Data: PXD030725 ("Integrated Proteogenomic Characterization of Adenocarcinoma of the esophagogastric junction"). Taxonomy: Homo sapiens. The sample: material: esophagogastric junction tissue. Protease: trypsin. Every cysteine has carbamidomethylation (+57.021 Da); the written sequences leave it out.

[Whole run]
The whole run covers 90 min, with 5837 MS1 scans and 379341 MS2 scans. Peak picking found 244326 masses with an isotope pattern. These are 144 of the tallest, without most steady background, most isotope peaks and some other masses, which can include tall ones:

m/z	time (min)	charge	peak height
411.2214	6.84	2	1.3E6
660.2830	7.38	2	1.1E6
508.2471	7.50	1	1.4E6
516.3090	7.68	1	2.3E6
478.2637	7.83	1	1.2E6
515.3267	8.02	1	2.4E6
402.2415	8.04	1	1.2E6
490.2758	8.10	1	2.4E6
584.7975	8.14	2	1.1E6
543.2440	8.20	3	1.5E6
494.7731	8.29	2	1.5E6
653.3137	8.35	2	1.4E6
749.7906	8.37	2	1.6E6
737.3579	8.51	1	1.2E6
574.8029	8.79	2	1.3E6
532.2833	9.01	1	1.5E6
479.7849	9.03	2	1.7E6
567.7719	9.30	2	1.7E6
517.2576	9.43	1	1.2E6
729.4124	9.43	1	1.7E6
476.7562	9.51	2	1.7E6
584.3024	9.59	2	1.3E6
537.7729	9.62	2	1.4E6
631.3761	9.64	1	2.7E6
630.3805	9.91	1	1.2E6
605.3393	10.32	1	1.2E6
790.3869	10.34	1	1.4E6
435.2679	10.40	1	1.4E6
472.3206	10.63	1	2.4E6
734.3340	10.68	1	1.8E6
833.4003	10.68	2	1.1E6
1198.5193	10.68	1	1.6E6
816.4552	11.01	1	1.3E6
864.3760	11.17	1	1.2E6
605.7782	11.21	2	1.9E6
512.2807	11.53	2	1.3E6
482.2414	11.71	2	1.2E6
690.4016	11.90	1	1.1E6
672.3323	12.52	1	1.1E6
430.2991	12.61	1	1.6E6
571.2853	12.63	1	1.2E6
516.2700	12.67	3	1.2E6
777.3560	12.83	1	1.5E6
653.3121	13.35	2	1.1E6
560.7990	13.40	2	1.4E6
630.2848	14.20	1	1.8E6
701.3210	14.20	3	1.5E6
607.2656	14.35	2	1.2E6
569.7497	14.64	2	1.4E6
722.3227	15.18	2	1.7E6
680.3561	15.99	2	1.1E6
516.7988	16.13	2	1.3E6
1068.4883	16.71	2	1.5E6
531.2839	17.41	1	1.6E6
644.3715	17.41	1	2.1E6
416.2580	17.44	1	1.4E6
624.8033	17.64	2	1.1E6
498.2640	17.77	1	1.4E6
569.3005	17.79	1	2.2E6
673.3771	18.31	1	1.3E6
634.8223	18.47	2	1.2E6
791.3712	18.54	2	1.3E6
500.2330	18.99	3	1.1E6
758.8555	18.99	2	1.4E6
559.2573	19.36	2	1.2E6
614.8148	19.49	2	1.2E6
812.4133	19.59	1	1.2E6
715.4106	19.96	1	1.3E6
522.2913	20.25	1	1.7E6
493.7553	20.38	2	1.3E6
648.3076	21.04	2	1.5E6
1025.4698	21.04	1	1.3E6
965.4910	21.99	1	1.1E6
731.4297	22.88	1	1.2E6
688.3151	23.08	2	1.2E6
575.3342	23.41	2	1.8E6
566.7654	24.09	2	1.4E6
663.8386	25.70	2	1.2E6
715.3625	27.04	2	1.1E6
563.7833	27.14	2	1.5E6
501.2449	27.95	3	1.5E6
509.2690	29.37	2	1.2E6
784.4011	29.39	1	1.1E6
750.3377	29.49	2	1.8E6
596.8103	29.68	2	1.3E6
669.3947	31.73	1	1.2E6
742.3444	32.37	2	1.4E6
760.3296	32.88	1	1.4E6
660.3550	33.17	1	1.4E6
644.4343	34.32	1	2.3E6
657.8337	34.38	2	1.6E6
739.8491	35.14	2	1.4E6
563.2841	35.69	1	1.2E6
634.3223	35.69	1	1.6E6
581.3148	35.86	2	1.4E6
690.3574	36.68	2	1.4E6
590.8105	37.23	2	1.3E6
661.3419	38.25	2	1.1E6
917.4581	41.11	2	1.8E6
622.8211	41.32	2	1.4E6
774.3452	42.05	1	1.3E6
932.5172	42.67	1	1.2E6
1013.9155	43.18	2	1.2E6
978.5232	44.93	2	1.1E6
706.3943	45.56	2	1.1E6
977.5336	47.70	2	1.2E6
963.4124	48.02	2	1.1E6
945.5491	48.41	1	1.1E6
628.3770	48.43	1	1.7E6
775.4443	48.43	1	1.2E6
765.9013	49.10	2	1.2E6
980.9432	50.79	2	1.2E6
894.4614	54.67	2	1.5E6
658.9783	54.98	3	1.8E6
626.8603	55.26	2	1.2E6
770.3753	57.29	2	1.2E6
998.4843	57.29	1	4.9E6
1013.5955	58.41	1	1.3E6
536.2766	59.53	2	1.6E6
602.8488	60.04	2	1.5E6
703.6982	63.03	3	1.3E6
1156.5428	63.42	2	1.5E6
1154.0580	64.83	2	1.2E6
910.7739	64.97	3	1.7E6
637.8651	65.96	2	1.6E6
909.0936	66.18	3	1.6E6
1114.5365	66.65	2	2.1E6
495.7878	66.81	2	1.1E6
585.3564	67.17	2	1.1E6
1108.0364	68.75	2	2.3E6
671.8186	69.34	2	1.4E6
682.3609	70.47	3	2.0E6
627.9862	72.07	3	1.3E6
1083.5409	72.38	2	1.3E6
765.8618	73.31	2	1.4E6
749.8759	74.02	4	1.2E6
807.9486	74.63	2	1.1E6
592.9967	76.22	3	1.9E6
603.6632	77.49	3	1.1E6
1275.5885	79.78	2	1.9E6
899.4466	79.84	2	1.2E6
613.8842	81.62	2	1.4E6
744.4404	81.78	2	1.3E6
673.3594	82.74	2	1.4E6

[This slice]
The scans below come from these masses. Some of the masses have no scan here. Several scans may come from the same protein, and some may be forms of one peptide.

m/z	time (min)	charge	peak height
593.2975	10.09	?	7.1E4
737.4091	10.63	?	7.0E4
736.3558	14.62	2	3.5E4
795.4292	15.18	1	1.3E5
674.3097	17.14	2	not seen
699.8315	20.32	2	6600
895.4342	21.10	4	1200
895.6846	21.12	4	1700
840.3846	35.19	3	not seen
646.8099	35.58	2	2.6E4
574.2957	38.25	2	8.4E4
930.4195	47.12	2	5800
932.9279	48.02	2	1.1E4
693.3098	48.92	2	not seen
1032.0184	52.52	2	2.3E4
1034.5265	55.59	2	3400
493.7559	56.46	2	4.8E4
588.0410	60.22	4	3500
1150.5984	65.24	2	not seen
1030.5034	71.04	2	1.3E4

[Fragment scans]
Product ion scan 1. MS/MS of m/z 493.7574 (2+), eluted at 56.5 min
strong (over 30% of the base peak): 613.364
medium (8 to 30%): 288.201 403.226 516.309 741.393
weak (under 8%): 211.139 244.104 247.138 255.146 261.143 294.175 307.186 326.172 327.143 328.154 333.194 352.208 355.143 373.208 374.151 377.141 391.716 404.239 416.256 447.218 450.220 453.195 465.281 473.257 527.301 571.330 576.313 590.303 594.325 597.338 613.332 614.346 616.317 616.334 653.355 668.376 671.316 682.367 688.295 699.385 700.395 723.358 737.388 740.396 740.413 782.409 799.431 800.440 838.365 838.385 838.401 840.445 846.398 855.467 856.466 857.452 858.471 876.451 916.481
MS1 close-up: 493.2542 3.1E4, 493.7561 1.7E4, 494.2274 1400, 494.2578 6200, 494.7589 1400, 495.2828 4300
Candidates: not identified

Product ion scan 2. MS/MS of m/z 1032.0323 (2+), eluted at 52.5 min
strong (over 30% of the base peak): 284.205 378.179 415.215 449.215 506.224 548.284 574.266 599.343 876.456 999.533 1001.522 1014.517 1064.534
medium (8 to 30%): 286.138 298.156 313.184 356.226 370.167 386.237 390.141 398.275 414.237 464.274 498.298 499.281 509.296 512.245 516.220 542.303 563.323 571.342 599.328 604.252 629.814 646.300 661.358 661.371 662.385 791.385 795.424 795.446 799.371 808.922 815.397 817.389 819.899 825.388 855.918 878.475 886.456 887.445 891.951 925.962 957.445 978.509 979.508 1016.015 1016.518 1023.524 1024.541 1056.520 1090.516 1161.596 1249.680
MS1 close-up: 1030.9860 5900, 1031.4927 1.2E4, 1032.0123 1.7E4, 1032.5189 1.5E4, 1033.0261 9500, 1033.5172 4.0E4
Candidates:
#1 VIAAATQCALSTSQLVACAK - 90%
Source protein: Talin-2 (TLN2, Q9Y4G6)
Explained peaks:
  378.18 y3+
  449.22 y4+
  548.28 y5+
  661.37 y6+
  876.46 y8+
  1064.53 y10+
  925.96 y18++
  815.40 b8+
  886.46 b9+
  999.53 b10+
  1023.52 parent-NH3++
  390.14 TQC internal

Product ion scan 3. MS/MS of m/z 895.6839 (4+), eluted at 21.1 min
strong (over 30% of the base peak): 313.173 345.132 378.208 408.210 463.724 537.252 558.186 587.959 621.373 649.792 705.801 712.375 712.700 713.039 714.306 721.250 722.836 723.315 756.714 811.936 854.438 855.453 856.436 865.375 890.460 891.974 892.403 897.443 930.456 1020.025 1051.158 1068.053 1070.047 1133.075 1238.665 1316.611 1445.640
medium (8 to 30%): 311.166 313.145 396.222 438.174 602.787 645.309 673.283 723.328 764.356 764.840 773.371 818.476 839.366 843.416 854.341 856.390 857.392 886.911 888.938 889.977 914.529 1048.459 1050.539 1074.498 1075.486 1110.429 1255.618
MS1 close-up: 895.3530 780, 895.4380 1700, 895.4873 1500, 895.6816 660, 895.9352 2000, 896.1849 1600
Candidates:
#1 FRPEN(deam)QATENQEPSTAASGPASAATMKPHPTVQK - 50%
Source protein: RalBP1-associated Eps domain-containing protein 2 (REPS2, Q8NFH8), if the peptide is right
Explained peaks:
  854.44 y17++
  889.98 y18++
  1068.05 y22++
  712.38 y22+++
  645.31 b5+
  773.37 b6+
  1074.50 b9+
  1316.61 b11+
  1445.64 b12+
  723.32 b12++
  649.79 b11-H2O++
  714.31 b12-H2O++
  857.39 b15-NH3++
  892.40 b16-H2O++
  1048.46 b20-H2O++

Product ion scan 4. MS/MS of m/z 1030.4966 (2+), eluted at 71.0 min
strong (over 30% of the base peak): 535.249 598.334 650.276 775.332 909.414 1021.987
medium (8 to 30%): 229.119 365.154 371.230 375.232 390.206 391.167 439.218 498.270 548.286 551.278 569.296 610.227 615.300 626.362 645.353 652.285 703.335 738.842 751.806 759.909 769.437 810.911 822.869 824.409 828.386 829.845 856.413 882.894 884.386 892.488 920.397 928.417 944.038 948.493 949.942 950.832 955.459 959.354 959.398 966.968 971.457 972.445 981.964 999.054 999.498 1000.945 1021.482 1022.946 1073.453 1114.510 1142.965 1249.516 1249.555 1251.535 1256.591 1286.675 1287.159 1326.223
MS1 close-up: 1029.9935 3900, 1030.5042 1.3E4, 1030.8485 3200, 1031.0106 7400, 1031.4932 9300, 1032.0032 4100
Candidates:
#1 EIKDECPSAFDGLYFLR - 90%
Source protein: Intelectin-1 (ITLN1, Q8WWA0)
Explained peaks:
  598.33 y4+
  909.41 y15++
  371.23 b3+
  615.30 b5+
  775.33 b6+
  959.40 b8+
  1021.48 parent-H2O++
  1021.99 parent-NH3++

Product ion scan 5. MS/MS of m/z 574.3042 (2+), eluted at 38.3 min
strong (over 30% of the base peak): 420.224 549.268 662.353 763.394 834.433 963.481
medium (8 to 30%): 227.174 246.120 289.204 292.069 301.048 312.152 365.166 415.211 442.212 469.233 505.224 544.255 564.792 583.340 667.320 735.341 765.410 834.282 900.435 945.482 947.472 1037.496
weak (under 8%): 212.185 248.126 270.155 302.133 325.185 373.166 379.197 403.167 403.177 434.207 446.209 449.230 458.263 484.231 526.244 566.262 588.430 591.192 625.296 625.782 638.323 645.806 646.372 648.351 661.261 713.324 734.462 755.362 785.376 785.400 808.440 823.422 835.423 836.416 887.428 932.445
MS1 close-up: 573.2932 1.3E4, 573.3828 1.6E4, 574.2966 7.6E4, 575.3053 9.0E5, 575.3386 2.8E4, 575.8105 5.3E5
Candidates:
#1 ALEATIECIK - 99%
Source protein: Talin-2 (TLN2, Q9Y4G6)
Explained peaks:
  420.22 y3+
  549.27 y4+
  662.35 y5+
  763.39 y6+
  834.43 y7+
  963.48 y8+
  945.48 y8-H2O+
  302.13 EAT internal

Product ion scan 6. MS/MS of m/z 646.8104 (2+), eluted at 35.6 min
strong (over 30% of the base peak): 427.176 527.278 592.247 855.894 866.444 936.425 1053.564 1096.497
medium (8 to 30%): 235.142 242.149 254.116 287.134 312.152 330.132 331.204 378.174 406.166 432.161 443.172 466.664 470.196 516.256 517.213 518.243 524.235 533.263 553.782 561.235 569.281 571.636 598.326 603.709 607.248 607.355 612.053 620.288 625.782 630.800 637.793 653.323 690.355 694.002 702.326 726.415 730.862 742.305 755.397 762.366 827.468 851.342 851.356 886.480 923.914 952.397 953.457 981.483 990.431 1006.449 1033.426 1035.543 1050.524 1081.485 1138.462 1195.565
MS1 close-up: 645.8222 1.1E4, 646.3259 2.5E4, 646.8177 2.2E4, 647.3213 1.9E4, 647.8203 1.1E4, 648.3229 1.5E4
Candidates:
#1 PVDDPSMYQLK - 99%
Source protein: Talin-2 (TLN2, Q9Y4G6)
Explained peaks:
  866.44 y7+
  981.48 y8+
  1096.50 y9+
  1195.57 y10+
  312.15 b3+
  427.18 b4+
  524.24 b5+
  742.31 b7+
  1033.43 b9+
  330.13 VDD internal

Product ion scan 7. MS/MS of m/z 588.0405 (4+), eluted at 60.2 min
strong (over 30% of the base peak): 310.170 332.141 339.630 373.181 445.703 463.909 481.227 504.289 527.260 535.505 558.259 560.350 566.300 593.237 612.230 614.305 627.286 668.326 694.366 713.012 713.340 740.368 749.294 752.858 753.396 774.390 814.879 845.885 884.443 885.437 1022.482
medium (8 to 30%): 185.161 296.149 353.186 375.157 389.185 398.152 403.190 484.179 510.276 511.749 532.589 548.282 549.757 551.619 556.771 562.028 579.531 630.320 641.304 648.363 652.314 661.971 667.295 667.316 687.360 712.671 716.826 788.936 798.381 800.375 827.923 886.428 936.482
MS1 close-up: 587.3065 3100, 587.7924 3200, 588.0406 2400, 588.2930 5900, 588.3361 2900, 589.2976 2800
Candidates:
#1 LVHWCHGAPGVIHMLMQAYK isolated at M+1 - 40%
#2 LVHWCHGAPGVIHMLMQ(deam)AYK - 20%
Source protein: LanC-like protein 2 (LANCL2, Q9NS86), if the peptide is right
Explained peaks, taking the likeliest candidate:
  753.40 y6+
  884.44 y7+
  694.37 y12++
  551.62 y15+++
  712.67 y18+++
  445.70 b7++
  481.23 b8++
  558.26 b10++
  798.38 b14++
  532.59 b14+++

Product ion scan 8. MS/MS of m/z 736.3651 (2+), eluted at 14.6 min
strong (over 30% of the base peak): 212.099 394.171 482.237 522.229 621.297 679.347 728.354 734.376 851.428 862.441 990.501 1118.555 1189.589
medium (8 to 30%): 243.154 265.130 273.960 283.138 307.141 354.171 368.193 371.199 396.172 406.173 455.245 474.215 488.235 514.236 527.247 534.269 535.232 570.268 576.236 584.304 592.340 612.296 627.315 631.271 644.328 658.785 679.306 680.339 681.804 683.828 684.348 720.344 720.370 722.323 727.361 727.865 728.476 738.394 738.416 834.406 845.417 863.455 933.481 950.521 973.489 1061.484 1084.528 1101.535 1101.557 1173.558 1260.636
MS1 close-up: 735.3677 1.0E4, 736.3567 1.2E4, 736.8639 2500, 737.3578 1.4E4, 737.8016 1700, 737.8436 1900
Candidates:
#1 NPAAQQQLVQSCK - 99%
Source protein: Talin-2 (TLN2, Q9Y4G6)
Explained peaks:
  307.14 y2+
  394.17 y3+
  522.23 y4+
  621.30 y5+
  734.38 y6+
  862.44 y7+
  990.50 y8+
  1118.56 y9+
  1189.59 y10+
  1260.64 y11+
  679.35 y12++
  212.10 b2+
  283.14 b3+
  354.17 b4+
  482.24 b5+
  851.43 b8+
  845.42 y7-NH3+
  973.49 y8-NH3+
  1101.54 y9-NH3+
  265.13 b3-H2O+
  720.34 b7-H2O+
  834.41 b8-NH3+
  933.48 b9-NH3+
  727.36 parent-H2O++
  727.87 parent-NH3++

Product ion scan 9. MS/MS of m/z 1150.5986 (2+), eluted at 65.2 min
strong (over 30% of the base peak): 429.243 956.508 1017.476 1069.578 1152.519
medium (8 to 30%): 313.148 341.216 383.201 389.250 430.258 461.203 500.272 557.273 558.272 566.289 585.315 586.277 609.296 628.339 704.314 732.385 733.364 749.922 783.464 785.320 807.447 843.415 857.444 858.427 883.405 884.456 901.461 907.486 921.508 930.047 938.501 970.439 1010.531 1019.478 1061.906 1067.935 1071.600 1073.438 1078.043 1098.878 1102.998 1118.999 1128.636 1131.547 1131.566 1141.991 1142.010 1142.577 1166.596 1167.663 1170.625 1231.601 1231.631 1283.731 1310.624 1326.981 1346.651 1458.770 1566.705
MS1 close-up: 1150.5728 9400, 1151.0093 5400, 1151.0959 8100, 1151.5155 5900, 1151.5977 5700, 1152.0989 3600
Candidates:
#1 AVTESINQLITLCTQQAPGQK - 90%
Source protein: Talin-2 (TLN2, Q9Y4G6)
Explained peaks:
  429.24 y4+
  500.27 y5+
  628.34 y6+
  857.44 y8+
  1017.48 y9+
  1231.60 y11+
  843.42 b8+
  956.51 b9+
  1069.58 b10+
  1170.63 b11+
  1283.73 b12+
  557.27 y10-NH3++
  938.50 b9-H2O+

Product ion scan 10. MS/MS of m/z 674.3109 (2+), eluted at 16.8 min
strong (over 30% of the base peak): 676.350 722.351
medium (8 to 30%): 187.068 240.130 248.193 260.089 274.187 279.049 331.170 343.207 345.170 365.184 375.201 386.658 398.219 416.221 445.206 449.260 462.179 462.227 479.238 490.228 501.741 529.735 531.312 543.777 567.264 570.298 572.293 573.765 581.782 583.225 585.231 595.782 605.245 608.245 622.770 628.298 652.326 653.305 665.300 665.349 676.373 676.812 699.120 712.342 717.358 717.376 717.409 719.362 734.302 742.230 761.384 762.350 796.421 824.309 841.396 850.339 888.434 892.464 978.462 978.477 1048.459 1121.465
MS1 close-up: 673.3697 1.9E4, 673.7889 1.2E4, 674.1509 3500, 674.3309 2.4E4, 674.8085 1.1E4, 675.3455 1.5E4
Candidates:
#1 GEFGVEDDRPAR - 90%
Source protein: GRIP and coiled-coil domain-containing protein 1 (GCC1, Q96CN9)
Explained peaks:
  343.21 y3+
  365.18 y6++
  479.24 y8++
  490.23 b5+
  734.30 b7+
  712.34 y6-NH3+
  665.30 parent-H2O++

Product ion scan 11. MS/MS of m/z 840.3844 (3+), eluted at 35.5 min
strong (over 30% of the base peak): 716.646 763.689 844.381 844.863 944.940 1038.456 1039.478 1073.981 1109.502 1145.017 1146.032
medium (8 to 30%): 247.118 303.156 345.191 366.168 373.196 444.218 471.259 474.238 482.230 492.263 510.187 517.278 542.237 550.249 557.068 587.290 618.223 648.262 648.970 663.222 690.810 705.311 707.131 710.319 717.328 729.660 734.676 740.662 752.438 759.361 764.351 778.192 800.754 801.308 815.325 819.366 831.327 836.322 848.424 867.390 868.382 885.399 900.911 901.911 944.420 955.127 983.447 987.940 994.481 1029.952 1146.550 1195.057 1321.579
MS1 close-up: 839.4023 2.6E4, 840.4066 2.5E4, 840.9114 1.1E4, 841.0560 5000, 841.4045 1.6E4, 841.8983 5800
Candidates:
#1 MVAAATSSLCEAANASVQGHASEEK - 90%
Source protein: Talin-2 (TLN2, Q9Y4G6)
Explained peaks:
  885.40 y8+
  764.35 y15++
  844.38 y16++
  900.91 y17++
  944.42 y18++
  987.94 y19++
  1038.46 y20++
  1073.98 y21++
  1109.50 y22++
  1145.02 y23++
  444.22 b5+
  867.39 y8-H2O+
  868.38 y8-NH3+
  1029.95 y20-NH3++

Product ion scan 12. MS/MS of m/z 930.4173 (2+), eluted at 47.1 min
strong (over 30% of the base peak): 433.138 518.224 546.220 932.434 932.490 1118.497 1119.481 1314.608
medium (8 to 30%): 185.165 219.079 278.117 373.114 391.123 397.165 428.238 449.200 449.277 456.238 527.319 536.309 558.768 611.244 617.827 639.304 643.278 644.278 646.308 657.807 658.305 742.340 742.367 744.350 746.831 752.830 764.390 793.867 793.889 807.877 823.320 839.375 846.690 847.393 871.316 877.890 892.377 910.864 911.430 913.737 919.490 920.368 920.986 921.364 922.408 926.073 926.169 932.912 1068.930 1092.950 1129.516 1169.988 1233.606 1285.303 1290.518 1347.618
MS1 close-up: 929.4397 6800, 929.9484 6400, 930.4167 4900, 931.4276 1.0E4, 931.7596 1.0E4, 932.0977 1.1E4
Candidates:
#1 DMADLPVPNQDVTSDDK - 90%
Source protein: RalBP1-associated Eps domain-containing protein 2 (REPS2, Q8NFH8)
Explained peaks:
  1118.50 y10+
  1314.61 y12+
  657.81 y12++
  433.14 b4+
  546.22 b5+
  643.28 b6+
  742.34 b7+
  646.31 y6-H2O+
  219.08 a2+
  518.22 a5+
  658.31 y12++ iso1

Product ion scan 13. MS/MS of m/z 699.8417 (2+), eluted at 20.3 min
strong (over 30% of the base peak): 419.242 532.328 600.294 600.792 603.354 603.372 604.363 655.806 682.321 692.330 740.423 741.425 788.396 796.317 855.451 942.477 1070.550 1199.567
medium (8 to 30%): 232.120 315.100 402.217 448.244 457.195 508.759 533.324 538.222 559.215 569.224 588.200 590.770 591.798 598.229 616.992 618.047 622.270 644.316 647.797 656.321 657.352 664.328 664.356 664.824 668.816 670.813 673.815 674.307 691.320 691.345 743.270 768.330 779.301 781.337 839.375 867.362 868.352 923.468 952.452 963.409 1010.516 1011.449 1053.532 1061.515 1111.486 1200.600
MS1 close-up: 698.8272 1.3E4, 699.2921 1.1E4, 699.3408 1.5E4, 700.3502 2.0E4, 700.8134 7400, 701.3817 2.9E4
Candidates:
#1 AQEQSDHALMLR - 99%
Source protein: GRIP and coiled-coil domain-containing protein 1 (GCC1, Q96CN9)
Explained peaks:
  419.24 y3+
  532.33 y4+
  603.37 y5+
  740.42 y6+
  855.45 y7+
  942.48 y8+
  1070.55 y9+
  1199.57 y10+
  600.29 y10++
  664.33 y11++
  457.20 b4+
  796.32 b7+
  867.36 b8+
  1111.49 b10+
  402.22 y3-NH3+
  1053.53 y9-NH3+
  655.81 y11-NH3++
  779.30 b7-NH3+
  963.41 b9-NH3+
  768.33 a7+
  691.32 parent-NH3++
  664.82 y11++ iso1

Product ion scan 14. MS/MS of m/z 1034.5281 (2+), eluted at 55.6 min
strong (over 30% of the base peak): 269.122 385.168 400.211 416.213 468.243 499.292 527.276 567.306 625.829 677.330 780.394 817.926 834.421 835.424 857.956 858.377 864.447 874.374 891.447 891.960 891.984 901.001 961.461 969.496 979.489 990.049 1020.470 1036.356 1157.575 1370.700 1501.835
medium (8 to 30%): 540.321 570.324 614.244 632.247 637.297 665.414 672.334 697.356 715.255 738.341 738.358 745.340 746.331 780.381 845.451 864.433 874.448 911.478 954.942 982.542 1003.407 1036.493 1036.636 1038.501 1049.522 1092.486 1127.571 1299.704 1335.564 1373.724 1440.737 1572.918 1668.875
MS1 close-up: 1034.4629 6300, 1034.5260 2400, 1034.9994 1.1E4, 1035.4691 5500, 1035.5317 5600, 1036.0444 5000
Candidates:
#1 ASQLPAETLHQITELCGAK isolated at M+1 - 50%
Source protein: RalBP1-associated Eps domain-containing protein 2 (REPS2, Q8NFH8), if the peptide is right
Explained peaks:
  677.33 y6+
  891.45 y8+
  1370.70 y12+
  834.42 y15++
  400.21 b4+
  697.36 b7+
  911.48 b9+
  874.45 y8-NH3+
  269.12 b3-H2O+
  780.39 b8-H2O+
  1373.72 b13-NH3+

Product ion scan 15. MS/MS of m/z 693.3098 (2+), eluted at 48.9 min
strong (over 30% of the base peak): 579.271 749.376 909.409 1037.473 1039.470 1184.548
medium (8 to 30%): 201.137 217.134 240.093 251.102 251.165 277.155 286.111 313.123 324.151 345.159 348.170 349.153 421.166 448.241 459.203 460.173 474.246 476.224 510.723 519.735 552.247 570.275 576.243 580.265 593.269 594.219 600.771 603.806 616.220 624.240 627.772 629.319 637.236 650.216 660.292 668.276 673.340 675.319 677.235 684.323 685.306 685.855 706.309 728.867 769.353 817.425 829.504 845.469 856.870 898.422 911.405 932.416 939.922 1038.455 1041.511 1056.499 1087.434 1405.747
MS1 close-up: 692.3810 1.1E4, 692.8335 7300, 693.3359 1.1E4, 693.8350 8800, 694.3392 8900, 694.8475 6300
Candidates:
#1 NSFQCGIMCLR - 99%
Source protein: Liprin-alpha-1 (PPFIA1, Q13136)
Explained peaks:
  448.24 y3+
  579.27 y4+
  749.38 y6+
  909.41 y7+
  1037.47 y8+
  1184.55 y9+
  349.15 b3+
  637.24 b5+
  675.32 y5-NH3+
  510.72 y8-NH3++
  627.77 y10-NH3++
  459.20 b4-H2O+
  677.24 b6-NH3+

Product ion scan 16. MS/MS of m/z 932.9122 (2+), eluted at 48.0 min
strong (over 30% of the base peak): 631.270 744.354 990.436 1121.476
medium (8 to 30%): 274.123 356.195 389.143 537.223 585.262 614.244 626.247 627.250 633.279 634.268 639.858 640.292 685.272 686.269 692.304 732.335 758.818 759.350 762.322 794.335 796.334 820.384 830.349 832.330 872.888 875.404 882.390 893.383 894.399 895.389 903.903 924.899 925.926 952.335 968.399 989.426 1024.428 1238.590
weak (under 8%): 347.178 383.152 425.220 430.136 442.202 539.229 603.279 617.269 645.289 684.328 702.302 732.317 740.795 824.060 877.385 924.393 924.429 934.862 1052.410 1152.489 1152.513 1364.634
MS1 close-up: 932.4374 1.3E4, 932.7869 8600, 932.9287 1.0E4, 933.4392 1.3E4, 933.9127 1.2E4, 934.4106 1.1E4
Candidates:
#1 LCDLEIMPSSEAADGEK - 90%
Source protein: GRIP and coiled-coil domain-containing protein 1 (GCC1, Q96CN9)
Explained peaks:
  893.38 y9+
  990.44 y10+
  1121.48 y11+
  274.12 b2+
  389.14 b3+
  631.27 b5+
  744.35 b6+
  875.40 b7+
  702.30 y7-NH3+
  603.28 a5+
  924.39 parent-NH3++
  924.90 parent-NH3++ iso1

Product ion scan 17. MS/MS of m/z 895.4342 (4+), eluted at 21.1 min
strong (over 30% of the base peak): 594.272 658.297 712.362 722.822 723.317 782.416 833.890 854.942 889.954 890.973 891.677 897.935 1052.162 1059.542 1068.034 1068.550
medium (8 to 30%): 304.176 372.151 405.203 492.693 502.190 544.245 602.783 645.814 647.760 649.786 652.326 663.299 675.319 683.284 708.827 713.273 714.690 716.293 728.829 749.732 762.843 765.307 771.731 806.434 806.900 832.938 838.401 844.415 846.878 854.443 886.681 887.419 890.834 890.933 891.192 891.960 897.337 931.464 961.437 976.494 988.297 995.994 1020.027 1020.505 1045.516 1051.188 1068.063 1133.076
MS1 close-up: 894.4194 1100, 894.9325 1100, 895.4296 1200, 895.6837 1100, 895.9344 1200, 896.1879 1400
Candidates:
#1 FRPENQATENQEPSTAASGPASAATMKPHPTVQK - 60%
Source protein: RalBP1-associated Eps domain-containing protein 2 (REPS2, Q8NFH8), if the peptide is right
Explained peaks:
  806.43 y7+
  782.42 y15++
  854.44 y17++
  889.95 y18++
  1068.06 y22++
  712.36 y22+++
  304.18 b2+
  594.27 b10++
  658.30 b11++
  722.82 b12++
  1059.54 y22-NH3++
  649.79 b11-NH3++
  762.84 b13-NH3++
  890.93 parent-H2O++++
  891.19 parent-NH3++++
  372.15 ENQ internal
  854.94 y17++ iso1

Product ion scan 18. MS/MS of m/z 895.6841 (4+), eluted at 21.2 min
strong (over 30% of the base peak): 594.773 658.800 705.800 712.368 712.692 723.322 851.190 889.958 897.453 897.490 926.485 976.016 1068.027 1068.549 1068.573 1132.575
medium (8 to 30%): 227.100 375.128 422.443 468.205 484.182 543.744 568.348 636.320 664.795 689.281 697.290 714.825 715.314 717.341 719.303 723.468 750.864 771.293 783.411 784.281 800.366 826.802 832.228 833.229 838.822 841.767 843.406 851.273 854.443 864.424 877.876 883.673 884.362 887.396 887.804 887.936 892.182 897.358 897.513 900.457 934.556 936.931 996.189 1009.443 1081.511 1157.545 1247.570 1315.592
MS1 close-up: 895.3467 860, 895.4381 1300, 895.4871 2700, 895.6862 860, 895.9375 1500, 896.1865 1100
Candidates:
#1 FRPENQATEN(deam)QEPSTAASGPASAATMKPHPTVQK - 30%
#2 FRPEN(deam)QATENQEPSTAASGPASAATMKPHPTVQK - 5%
Source protein: RalBP1-associated Eps domain-containing protein 2 (REPS2, Q8NFH8), if the peptide is right
Explained peaks, taking the likeliest candidate:
  934.56 y8+
  854.44 y17++
  889.96 y18++
  976.02 y20++
  712.37 y22+++
  1132.58 y23++
  843.41 b7+
  594.77 b10++
  658.80 b11++
  723.32 b12++
  936.93 b17++

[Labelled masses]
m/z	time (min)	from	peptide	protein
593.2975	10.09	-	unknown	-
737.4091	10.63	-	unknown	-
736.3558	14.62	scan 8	NPAAQQQLVQSCK	TLN2
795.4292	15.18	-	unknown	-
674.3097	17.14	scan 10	GEFGVEDDRPAR	GCC1
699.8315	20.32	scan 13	AQEQSDHALMLR	GCC1
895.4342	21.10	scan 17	FRPENQATENQEPSTAASGPASAATMKPHPTVQK (uncertain)	REPS2, if the peptide is right
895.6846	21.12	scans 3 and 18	FRPEN(deam)QATENQEPSTAASGPASAATMKPHPTVQK (uncertain)	REPS2, if the peptide is right
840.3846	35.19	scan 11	MVAAATSSLCEAANASVQGHASEEK	TLN2
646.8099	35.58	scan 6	PVDDPSMYQLK	TLN2
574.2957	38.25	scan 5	ALEATIECIK	TLN2
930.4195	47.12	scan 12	DMADLPVPNQDVTSDDK	REPS2
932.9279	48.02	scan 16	LCDLEIMPSSEAADGEK	GCC1
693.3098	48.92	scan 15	NSFQCGIMCLR	PPFIA1
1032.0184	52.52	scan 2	VIAAATQCALSTSQLVACAK	TLN2
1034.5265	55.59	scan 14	ASQLPAETLHQITELCGAK isolated at M+1 (uncertain)	REPS2, if the peptide is right
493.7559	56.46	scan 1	unknown	-
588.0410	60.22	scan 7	LVHWCHGAPGVIHMLMQAYK isolated at M+1 (only a guess)	LANCL2, if the peptide is right
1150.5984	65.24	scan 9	AVTESINQLITLCTQQAPGQK	TLN2
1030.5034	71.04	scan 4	EIKDECPSAFDGLYFLR	ITLN1

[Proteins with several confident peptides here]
- Scans 2, 5, 6, 8, 9 and 11: 6 peptides of Talin-2 (TLN2, Q9Y4G6). These scans cover residues 705-724, 947-959, 1343-1363, 2106-2116, 2146-2155 and 2400-2424 of its 2542 residues.
- Scans 10, 13 and 16: 3 peptides of GRIP and coiled-coil domain-containing protein 1 (GCC1, Q96CN9). These scans cover residues 112-123, 237-248 and 459-475 of its 775 residues.